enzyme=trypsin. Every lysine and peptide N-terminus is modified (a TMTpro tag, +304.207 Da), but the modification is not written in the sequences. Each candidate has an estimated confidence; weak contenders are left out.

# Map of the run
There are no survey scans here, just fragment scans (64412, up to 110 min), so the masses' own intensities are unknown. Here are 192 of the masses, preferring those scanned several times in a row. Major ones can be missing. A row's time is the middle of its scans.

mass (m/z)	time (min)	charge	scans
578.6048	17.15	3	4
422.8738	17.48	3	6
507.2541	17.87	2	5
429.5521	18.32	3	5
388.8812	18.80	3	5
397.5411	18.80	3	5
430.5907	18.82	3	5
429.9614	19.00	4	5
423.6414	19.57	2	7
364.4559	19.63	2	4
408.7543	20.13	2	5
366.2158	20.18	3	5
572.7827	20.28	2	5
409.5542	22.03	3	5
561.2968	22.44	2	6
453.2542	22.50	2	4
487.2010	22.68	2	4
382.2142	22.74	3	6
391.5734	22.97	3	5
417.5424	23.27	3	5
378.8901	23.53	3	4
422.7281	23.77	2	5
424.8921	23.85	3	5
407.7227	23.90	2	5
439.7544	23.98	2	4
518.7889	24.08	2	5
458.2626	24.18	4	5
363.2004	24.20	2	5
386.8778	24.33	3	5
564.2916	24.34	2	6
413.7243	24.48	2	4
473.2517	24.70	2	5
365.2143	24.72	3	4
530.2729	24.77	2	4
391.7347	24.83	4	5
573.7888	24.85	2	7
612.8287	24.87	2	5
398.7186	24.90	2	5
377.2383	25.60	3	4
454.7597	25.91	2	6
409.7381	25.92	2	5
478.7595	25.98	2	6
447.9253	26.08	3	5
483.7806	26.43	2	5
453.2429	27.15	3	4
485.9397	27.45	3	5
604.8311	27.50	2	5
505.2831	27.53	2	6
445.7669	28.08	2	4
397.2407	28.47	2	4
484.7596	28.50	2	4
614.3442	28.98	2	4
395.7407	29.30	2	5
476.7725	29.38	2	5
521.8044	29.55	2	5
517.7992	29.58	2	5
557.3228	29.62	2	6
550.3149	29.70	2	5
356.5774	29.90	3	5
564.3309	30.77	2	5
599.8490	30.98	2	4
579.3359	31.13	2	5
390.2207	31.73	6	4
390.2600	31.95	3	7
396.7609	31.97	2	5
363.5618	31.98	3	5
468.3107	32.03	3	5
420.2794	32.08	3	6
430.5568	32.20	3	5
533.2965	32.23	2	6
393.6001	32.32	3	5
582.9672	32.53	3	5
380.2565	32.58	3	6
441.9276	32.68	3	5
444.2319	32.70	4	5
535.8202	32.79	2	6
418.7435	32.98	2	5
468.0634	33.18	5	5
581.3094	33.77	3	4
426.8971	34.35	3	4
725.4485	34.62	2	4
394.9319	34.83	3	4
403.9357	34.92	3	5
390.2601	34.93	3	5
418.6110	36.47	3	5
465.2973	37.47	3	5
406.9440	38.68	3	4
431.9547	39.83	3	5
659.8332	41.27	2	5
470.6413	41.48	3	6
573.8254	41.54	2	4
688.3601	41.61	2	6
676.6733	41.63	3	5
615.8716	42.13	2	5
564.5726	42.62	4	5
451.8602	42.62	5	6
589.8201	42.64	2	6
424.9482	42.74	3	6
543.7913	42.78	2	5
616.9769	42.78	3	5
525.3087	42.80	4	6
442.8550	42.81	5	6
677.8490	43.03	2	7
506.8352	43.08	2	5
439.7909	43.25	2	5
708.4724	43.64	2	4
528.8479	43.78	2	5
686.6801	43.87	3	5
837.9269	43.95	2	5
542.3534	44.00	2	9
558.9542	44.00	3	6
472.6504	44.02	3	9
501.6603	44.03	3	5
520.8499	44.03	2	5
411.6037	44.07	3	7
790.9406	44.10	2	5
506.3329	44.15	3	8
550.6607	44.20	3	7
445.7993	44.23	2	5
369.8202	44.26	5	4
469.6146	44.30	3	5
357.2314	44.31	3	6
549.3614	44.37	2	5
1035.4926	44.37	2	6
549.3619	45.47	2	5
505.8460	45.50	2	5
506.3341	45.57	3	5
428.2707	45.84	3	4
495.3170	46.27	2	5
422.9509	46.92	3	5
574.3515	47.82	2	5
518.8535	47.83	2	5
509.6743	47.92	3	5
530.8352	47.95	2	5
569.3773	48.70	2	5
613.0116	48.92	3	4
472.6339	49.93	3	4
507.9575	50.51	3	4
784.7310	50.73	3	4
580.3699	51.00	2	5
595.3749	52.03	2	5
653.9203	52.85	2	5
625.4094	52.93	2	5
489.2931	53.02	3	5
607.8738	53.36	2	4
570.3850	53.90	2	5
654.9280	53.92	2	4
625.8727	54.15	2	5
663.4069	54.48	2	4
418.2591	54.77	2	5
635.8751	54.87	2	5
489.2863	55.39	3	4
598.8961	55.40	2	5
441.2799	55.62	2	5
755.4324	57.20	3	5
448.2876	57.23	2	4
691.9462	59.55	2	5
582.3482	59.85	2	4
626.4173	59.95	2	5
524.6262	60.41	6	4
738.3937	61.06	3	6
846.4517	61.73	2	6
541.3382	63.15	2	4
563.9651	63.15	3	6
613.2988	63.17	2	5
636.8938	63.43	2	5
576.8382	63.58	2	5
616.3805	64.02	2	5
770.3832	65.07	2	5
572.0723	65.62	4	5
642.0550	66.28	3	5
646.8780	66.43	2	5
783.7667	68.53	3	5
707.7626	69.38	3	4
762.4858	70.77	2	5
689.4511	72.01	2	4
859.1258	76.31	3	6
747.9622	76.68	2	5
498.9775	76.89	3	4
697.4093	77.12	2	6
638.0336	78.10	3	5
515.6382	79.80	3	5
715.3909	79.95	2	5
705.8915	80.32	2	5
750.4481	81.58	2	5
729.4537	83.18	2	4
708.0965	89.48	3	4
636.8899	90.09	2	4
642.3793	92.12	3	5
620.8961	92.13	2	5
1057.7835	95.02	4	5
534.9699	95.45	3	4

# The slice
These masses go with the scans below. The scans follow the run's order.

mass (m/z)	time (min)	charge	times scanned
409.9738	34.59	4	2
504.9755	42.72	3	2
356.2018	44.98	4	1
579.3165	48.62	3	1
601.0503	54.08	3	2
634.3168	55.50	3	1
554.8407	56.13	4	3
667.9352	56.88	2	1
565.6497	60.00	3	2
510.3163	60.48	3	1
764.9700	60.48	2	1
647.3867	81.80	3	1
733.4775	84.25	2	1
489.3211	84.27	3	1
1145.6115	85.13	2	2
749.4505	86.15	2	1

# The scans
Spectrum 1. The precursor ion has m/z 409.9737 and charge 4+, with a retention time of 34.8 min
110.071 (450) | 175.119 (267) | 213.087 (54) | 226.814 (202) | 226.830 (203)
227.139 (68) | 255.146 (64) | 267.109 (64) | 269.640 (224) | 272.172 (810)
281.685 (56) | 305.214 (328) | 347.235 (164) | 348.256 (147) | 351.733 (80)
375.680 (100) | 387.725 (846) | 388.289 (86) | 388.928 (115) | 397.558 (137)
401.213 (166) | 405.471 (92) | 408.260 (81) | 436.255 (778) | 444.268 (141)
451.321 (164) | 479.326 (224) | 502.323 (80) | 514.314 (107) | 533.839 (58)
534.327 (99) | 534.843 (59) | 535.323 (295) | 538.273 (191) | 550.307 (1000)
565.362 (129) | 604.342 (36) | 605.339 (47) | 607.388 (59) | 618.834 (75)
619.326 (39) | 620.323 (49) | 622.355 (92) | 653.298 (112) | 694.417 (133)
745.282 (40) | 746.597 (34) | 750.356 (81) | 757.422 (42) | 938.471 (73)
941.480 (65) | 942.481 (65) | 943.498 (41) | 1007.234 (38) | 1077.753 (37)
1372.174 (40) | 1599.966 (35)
Interpreted peaks: b7(2+) 550.307; b4(2+) 387.725; y2 272.172; imm(H) 110.071; tag ion 305.214; y1 175.119; y4(2+) 269.640; y4 538.273; y3 401.213; b5(2+) 444.268; y5 653.298; y6(2+) 375.680; precursor-18(4+) 405.471; y6 750.356; b8(2+) 618.834; int(HE) 267.109; y2-17 255.146; b2(2+) 281.685; int(PD) 213.087; b4-17 757.422
Candidate: TRPDLPN[Deamidated]HEPR
ID confidence: 99%

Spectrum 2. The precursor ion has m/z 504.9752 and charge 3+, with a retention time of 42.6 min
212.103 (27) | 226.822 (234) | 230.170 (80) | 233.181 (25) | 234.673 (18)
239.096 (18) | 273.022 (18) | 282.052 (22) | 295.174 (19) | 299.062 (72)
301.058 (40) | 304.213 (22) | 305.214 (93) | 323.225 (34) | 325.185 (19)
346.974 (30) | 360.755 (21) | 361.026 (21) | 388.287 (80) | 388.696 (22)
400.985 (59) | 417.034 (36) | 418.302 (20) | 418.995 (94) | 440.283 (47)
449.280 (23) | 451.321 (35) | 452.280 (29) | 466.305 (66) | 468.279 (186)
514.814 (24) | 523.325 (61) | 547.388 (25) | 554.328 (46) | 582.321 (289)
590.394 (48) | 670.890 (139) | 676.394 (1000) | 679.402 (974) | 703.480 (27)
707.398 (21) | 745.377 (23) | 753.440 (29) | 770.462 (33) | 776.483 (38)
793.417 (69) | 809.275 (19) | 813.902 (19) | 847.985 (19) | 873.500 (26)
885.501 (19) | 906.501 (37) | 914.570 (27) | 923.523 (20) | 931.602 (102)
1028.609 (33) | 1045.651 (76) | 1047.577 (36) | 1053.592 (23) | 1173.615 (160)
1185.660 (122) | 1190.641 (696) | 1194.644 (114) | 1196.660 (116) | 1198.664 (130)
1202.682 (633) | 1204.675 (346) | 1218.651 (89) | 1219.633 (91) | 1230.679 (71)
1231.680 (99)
Interpreted peaks: b2 582.321; b1 468.279; y5 931.602; tag ion 305.214; y6 1045.651; b4 793.417; y5(2+) 466.305; y6(2+) 523.325; y2-17 590.394; a1 440.283; a2 554.328; b5 906.501; y6-17 1028.609; y3-17 703.480; y5-17 914.570; y6-17(2+) 514.814; y2(2+) 304.213; y3(2+) 360.755
Candidate: YNPNLKR
ID confidence: 98%

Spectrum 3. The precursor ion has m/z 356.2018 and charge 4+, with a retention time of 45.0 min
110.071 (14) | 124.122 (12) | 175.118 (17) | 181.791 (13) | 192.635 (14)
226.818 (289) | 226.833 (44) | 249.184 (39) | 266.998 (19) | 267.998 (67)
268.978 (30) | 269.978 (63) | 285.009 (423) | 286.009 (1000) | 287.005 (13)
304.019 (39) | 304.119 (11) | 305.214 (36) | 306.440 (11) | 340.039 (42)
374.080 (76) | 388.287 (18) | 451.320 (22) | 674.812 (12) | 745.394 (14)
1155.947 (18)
Interpreted peaks: nothing assigned
Candidate: no confident match

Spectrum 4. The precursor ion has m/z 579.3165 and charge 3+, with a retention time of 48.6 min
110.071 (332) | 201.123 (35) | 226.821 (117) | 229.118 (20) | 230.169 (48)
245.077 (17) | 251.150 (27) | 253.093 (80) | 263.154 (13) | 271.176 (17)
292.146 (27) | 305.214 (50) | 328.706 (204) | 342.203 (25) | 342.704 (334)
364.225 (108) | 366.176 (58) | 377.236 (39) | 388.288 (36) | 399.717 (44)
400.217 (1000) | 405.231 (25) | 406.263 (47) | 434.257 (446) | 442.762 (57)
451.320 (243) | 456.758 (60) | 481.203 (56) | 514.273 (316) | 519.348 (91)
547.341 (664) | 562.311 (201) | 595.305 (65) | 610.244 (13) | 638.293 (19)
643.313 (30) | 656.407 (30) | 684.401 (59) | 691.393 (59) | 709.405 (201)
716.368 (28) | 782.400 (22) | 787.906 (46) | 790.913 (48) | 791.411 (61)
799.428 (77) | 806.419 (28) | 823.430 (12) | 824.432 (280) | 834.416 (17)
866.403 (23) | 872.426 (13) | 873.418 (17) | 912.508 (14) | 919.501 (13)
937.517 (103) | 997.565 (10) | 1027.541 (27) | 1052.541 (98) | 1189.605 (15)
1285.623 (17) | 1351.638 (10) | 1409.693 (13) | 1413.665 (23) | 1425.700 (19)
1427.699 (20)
Interpreted peaks: b4(2+) 400.217; b2 547.341; b1 434.257; b3(2+) 342.704; imm(H) 110.071; b6(2+) 514.273; y4 824.432; y1 451.320; y3 709.405; y5 937.517; y6 1052.541; a2 519.348; int(HD) 253.093; b4 799.428; y7(2+) 595.305; b5(2+) 456.758; b3 684.401; y3-18 691.393; int(IHD) 366.176; int(HDLD) 481.203; tag ion 305.214; a1 406.263; int(DL-28) 201.123; b8(2+) 643.313; a3 656.407; y4-18 806.419; b6 1027.541; int(IH) 251.150; int(DL) 229.118; int(DE) 245.077; b8 1285.623; y7 1189.605; b5 912.508; y5-18 919.501
Candidate: EIHDLDEEK
ID confidence: 99%

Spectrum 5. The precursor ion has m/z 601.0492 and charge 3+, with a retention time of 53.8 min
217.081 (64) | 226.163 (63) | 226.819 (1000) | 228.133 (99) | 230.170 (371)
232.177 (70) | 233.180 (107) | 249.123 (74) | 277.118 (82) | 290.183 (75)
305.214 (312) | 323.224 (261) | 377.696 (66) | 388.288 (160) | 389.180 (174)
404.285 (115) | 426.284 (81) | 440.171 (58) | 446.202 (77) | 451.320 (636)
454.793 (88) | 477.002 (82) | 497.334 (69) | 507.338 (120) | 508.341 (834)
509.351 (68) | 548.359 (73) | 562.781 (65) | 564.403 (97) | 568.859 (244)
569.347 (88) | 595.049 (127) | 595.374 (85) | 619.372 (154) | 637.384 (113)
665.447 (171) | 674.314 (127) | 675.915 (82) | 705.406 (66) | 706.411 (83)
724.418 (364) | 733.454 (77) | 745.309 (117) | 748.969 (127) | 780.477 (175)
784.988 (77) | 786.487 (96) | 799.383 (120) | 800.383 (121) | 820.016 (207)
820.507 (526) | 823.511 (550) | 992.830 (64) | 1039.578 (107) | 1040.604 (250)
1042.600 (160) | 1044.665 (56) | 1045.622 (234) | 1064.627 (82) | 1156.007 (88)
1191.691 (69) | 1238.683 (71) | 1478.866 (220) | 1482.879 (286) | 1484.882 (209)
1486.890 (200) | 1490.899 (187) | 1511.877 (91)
Interpreted peaks: y1 451.320; tag ion 305.214; y4 780.477; y3 665.447; b6(2+) 619.372; precursor-18(3+) 595.049; y2 564.403; b3(2+) 454.793; precursor-17(3+) 595.374; b7(2+) 675.915; y7 1064.627; b2(2+) 426.284; y1(2+) 226.163
Candidate: KNGIDTLK
ID confidence: 99%

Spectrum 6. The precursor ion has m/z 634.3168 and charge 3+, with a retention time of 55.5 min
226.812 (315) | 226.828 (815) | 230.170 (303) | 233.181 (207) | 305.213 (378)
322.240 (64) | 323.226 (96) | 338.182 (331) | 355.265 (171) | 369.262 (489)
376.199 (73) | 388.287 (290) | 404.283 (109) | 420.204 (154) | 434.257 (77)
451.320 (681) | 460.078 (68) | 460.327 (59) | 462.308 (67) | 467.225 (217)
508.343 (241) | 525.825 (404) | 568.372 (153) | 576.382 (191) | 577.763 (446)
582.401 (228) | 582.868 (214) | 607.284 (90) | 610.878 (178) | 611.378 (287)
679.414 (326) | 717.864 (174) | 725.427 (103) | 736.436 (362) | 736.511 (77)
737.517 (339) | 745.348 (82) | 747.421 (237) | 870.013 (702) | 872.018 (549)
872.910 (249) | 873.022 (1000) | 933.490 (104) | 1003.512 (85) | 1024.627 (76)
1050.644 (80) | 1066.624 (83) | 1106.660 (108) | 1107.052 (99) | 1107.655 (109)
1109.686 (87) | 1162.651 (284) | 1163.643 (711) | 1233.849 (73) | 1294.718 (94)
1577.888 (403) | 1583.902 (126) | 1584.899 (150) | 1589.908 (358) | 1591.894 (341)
Interpreted peaks: y8(2+) 577.763; tag ion 305.213; y2 338.182; b4 747.421; y3 467.225; b9(2+) 717.864; y6(2+) 420.204; b1 434.257
Candidate: EVVDWETRN[Deamidated]EYR
ID confidence: 75%
Other candidates: none of these (prob. 25%)

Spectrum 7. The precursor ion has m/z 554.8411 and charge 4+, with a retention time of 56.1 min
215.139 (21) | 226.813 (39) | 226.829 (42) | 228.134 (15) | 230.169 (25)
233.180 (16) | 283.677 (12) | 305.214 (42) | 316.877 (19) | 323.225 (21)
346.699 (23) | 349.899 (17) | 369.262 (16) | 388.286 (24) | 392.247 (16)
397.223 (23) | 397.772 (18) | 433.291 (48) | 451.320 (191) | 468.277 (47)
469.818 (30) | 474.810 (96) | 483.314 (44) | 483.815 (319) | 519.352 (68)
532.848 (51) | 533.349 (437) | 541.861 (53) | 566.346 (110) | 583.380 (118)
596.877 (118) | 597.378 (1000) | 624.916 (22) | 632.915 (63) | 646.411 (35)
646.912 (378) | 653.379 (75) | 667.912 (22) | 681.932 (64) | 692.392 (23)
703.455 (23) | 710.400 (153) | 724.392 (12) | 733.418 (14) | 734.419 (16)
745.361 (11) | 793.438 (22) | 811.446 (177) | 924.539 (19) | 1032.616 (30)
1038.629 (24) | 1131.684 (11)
Interpreted peaks: b6(2+) 597.378; b5(2+) 533.349; b7(2+) 646.912; b4(2+) 483.815; y1 451.320; y5 811.446; y4 710.400; y2 566.346; b4-18(2+) 474.810; y3 653.379; b3(2+) 433.291; tag ion 305.214; b8(2+) 703.455; y4-18 692.392; y4-18(2+) 346.699; y5-18(2+) 397.223; y5-18 793.438; int(IT) 215.139; y6 924.539; b2(2+) 397.772; b1(2+) 369.262; int(VQ) 228.134; y2(2+) 283.677
Candidate: KGATVQVITGSDK
ID confidence: 99%

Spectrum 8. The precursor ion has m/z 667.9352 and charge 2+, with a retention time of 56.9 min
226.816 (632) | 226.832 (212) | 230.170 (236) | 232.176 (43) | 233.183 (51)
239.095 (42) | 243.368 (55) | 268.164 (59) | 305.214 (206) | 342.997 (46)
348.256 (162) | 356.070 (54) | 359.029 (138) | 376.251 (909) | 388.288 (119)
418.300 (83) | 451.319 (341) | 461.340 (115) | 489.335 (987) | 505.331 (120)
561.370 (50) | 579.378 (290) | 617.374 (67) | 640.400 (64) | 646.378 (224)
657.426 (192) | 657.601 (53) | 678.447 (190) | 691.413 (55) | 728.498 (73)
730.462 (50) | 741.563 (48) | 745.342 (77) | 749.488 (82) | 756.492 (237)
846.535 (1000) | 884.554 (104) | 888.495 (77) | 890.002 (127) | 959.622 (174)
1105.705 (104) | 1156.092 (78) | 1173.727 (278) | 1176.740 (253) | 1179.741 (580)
Interpreted peaks: y5 846.535; b2 489.335; b1 376.251; y1 451.319; y2 579.378; b5 756.492; tag ion 305.214; b4 657.426; y3 678.447; y6 959.622; a1 348.256; a2 461.340; b6 884.554; y4 749.488; a5 728.498; int(PAV) 268.164; y2-18 561.370
Candidate: ALPAVQK
ID confidence: 99%

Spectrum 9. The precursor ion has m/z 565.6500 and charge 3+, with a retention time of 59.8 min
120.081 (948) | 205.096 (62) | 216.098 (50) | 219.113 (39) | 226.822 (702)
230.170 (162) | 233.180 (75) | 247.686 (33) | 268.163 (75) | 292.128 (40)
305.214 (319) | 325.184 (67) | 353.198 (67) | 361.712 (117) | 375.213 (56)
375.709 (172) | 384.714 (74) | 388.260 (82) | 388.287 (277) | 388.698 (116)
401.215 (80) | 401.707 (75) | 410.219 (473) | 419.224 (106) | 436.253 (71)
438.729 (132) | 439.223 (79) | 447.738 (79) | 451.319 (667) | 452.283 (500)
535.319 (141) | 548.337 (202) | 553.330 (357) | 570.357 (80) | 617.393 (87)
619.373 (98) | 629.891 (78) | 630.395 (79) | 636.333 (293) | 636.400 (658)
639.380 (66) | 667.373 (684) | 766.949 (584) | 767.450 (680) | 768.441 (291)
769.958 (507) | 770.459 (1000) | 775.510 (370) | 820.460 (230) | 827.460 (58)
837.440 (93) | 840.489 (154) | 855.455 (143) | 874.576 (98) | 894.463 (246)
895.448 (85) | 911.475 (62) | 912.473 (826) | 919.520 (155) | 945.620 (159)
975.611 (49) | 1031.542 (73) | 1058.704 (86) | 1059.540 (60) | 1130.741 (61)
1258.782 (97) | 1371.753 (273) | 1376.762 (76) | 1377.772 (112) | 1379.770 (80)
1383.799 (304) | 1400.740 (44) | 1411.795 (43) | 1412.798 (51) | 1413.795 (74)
Interpreted peaks: imm(F) 120.081; b6 912.473; b3 667.373; y1 451.319; y3 636.400; b1 452.283; b2 553.330; tag ion 305.214; b6-18 894.463; y2-17 548.337; y5 840.489; b5 855.455; b2-18 535.319; y3-17 619.373; b5-18 837.440; b6-17 895.448; a7 1031.542; a3 639.380; b7 1059.540; a5 827.460; int(SGF) 292.128
Candidate: FTNTSGFANK
ID confidence: 99%

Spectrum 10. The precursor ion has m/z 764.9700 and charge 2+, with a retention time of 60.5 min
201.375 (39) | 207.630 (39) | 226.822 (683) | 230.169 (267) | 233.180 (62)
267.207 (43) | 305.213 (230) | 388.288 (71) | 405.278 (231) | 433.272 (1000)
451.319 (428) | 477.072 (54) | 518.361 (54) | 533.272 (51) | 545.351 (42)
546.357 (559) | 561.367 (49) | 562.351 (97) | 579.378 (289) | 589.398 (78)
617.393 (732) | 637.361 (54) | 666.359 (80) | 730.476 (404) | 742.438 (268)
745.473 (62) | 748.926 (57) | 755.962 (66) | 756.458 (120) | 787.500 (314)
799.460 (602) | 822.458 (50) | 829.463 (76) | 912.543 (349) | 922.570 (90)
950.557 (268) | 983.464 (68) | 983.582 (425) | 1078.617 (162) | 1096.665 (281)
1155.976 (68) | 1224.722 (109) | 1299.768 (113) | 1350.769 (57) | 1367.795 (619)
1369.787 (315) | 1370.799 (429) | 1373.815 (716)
Interpreted peaks: b1 433.272; b3 617.393; y4 799.460; b2 546.357; y1 451.319; y6 983.582; b4 730.476; y5 912.543; b5 787.500; y2 579.378; y7 1096.665; y3 742.438; b6 950.557; a1 405.278; tag ion 305.213; b7 1078.617; precursor-17(2+) 756.458; y2-17 562.351; a6 922.570; a3 589.398; precursor-18(2+) 755.962; a2 518.361; y2-18 561.367
Candidate: QIALGYQK
ID confidence: 99%

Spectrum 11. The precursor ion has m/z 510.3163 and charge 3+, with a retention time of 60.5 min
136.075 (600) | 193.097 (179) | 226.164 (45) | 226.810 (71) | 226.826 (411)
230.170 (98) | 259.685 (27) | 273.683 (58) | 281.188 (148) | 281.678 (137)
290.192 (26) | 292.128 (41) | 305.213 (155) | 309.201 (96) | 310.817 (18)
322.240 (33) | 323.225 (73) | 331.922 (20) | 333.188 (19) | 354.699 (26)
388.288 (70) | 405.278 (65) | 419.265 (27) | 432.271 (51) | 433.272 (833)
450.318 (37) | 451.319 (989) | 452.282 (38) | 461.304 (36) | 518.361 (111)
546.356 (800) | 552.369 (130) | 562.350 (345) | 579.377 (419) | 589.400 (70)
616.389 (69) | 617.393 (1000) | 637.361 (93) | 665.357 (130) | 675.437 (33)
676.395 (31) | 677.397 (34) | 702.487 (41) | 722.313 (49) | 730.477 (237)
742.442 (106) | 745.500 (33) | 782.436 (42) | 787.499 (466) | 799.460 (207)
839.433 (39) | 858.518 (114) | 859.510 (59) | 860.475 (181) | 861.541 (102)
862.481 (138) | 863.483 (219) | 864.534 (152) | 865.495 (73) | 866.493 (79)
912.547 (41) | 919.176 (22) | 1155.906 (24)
The same neutral mass as scan 10, in a different charge state and at about the same time. The peaks in common include scan 10's b3, b4, b5, y1, y2, y3, y4 and y5.
Interpreted peaks: b3 617.393; y1 451.319; b1 433.272; b2 546.356; imm(Y) 136.075; b5 787.499; y2 579.377; y2-17 562.350; b4 730.477; y4 799.460; tag ion 305.213; y2-17(2+) 281.678; a2 518.361; y3 742.442; a3 589.400; a1 405.278; y1(2+) 226.164; y4-17 782.436; int(YQ) 292.128; a4 702.487; y5 912.547; y2(2+) 290.192
Candidate: QIALGYQK
ID confidence: 99%

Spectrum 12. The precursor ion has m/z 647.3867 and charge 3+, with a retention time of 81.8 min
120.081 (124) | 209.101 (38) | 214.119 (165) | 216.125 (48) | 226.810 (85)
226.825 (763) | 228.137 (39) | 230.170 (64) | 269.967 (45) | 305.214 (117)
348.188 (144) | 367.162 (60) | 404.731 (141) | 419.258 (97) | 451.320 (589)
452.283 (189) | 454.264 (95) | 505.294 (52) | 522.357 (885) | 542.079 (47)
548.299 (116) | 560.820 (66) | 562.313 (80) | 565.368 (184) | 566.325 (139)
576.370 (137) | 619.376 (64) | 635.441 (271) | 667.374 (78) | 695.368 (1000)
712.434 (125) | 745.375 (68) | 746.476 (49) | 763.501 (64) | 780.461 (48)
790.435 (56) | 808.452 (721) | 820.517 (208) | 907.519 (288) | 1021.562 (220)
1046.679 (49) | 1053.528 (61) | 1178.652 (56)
Interpreted peaks: b3 695.368; y2 522.357; b4 808.452; y1 451.320; b5 907.519; y3 635.441; b6 1021.562; y5 820.517; int(VN) 214.119; b2 566.325; imm(F) 120.081; tag ion 305.214; b1 419.258; a3 667.374; y4 763.501; b4-18 790.435; y4-17 746.476; a4 780.461
Candidate: NFEIVNVGQLAK
ID confidence: 99%

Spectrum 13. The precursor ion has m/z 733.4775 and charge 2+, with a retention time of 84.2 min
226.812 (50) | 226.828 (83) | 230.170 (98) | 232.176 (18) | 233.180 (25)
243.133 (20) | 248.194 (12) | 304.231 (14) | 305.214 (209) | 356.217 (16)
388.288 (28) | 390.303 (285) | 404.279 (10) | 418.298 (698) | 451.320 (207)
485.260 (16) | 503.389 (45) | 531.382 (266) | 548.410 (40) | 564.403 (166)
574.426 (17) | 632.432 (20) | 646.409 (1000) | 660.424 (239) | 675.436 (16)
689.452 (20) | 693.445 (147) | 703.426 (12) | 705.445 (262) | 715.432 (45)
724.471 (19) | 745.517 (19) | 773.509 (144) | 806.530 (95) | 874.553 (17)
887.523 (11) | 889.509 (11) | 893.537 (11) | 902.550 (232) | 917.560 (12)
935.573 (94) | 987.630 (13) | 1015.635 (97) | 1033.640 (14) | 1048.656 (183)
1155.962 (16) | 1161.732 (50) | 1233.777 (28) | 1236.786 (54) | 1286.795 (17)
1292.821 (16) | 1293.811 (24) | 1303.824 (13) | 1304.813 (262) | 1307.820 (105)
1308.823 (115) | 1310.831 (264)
Interpreted peaks: b1 418.298; a1 390.303; b2 531.382; b3 660.424; b5 902.550; tag ion 305.214; y1 451.320; y6 1048.656; y2 564.403; y3 693.445; b4 773.509; b6 1015.635; y4 806.530; y5 935.573; a2 503.389; a3 632.432; int(LE) 243.133; precursor-18(2+) 724.471; a4 745.517; a5 874.553; int(LEI) 356.217; y3-18 675.436; int(LEIE) 485.260; y5-18 917.560
Candidate: ILEIELK
ID confidence: 99%

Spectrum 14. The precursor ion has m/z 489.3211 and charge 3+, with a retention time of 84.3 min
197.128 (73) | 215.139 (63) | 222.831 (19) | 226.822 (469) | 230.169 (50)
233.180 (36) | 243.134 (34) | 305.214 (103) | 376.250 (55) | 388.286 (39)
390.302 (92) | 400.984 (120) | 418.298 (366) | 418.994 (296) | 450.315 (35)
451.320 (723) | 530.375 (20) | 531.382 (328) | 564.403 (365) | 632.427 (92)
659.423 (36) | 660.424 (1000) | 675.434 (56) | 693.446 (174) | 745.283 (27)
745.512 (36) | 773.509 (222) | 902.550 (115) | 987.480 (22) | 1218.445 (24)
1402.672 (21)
Same neutral mass as scan 13, at another charge and at about the same time. Recurring here: that scan's b1, b2, b3, b4, b5, y1, y2 and y3.
Interpreted peaks: b3 660.424; y1 451.320; b1 418.298; y2 564.403; b2 531.382; b4 773.509; y3 693.446; b5 902.550; tag ion 305.214; a1 390.302; a3 632.427; int(LE-28) 215.139; y3-18 675.434; a4 745.512; int(LE) 243.134
Candidate: ILEIELK
ID confidence: 99%

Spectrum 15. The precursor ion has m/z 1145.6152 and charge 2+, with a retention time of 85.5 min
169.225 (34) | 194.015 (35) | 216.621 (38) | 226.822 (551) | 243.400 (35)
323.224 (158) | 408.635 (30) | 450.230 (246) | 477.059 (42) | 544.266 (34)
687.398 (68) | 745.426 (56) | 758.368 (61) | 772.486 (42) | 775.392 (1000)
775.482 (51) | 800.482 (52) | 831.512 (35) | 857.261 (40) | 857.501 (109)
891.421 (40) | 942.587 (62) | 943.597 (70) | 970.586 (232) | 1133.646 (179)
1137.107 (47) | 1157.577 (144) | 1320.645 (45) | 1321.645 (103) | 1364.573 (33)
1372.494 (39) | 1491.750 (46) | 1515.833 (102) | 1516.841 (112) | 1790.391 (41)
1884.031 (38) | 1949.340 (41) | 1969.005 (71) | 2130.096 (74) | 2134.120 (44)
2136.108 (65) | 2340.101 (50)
Interpreted peaks: y7 775.392; y4 450.230; b7 970.586; b8 1133.646; y11 1157.577; b12+i 1516.841; b6 857.501; b12 1515.833; a7+i 943.597; b4 687.398; a7 942.587; y7-17 758.368; b5 800.482; precursor-17(2+) 1137.107; y12 1320.645; a5 772.486
Candidate: Q[Ammonia-loss]IASLGIYPAVDPLDSTSR
ID confidence: 35%
Other candidates: none of these (prob. 65%)

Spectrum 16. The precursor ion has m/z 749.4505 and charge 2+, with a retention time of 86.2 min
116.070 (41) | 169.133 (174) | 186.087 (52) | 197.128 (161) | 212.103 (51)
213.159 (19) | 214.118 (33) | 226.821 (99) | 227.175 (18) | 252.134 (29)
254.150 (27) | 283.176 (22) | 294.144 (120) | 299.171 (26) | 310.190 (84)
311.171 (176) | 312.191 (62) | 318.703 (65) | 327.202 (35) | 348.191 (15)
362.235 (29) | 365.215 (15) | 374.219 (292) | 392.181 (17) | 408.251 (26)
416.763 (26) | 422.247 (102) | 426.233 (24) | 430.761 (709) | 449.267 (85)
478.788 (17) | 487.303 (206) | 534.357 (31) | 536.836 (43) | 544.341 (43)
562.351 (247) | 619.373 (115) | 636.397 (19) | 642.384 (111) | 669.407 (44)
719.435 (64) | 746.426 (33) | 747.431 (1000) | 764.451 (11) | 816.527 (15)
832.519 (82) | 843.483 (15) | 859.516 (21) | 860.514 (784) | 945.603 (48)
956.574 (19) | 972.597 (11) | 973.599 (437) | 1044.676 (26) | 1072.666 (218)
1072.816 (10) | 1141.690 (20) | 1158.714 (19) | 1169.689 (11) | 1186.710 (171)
Interpreted peaks: b5 747.431; b6 860.514; b7 973.599; b3 562.351; b8 1072.666; int(VNP) 311.171; b9 1186.710; y2-18 197.128; b4 619.373; b2 449.267; a6 832.519; a5 719.435; y3 312.191; int(GQ) 186.087; int(NP) 212.103; a7 945.603; b3-18 544.341; y1 116.070; int(LVN) 327.202; int(VN) 214.118; a3 534.357; b1 362.235; a8 1044.676; int(IGQ) 299.171; y4 426.233; a9 1158.714; int(LV) 213.159; b7-17 956.574; int(LL) 227.175; b6-17 843.483; b9-17 1169.689
Candidate: GSIGQLLVNPVP
ID confidence: 99%

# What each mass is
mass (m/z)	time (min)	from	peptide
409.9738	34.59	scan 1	TRPDLPN[Deamidated]HEPR
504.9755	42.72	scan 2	YNPNLKR
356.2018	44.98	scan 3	not assigned
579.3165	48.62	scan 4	EIHDLDEEK
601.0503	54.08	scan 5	KNGIDTLK
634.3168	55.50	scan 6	EVVDWETRN[Deamidated]EYR (uncertain)
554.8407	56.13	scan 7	KGATVQVITGSDK
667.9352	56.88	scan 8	ALPAVQK
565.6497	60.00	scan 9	FTNTSGFANK
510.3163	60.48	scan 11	QIALGYQK
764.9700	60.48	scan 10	QIALGYQK
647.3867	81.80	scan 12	NFEIVNVGQLAK
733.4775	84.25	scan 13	ILEIELK
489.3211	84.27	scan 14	ILEIELK
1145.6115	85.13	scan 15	Q[Ammonia-loss]IASLGIYPAVDPLDSTSR (only a guess)
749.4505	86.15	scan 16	GSIGQLLVNPVP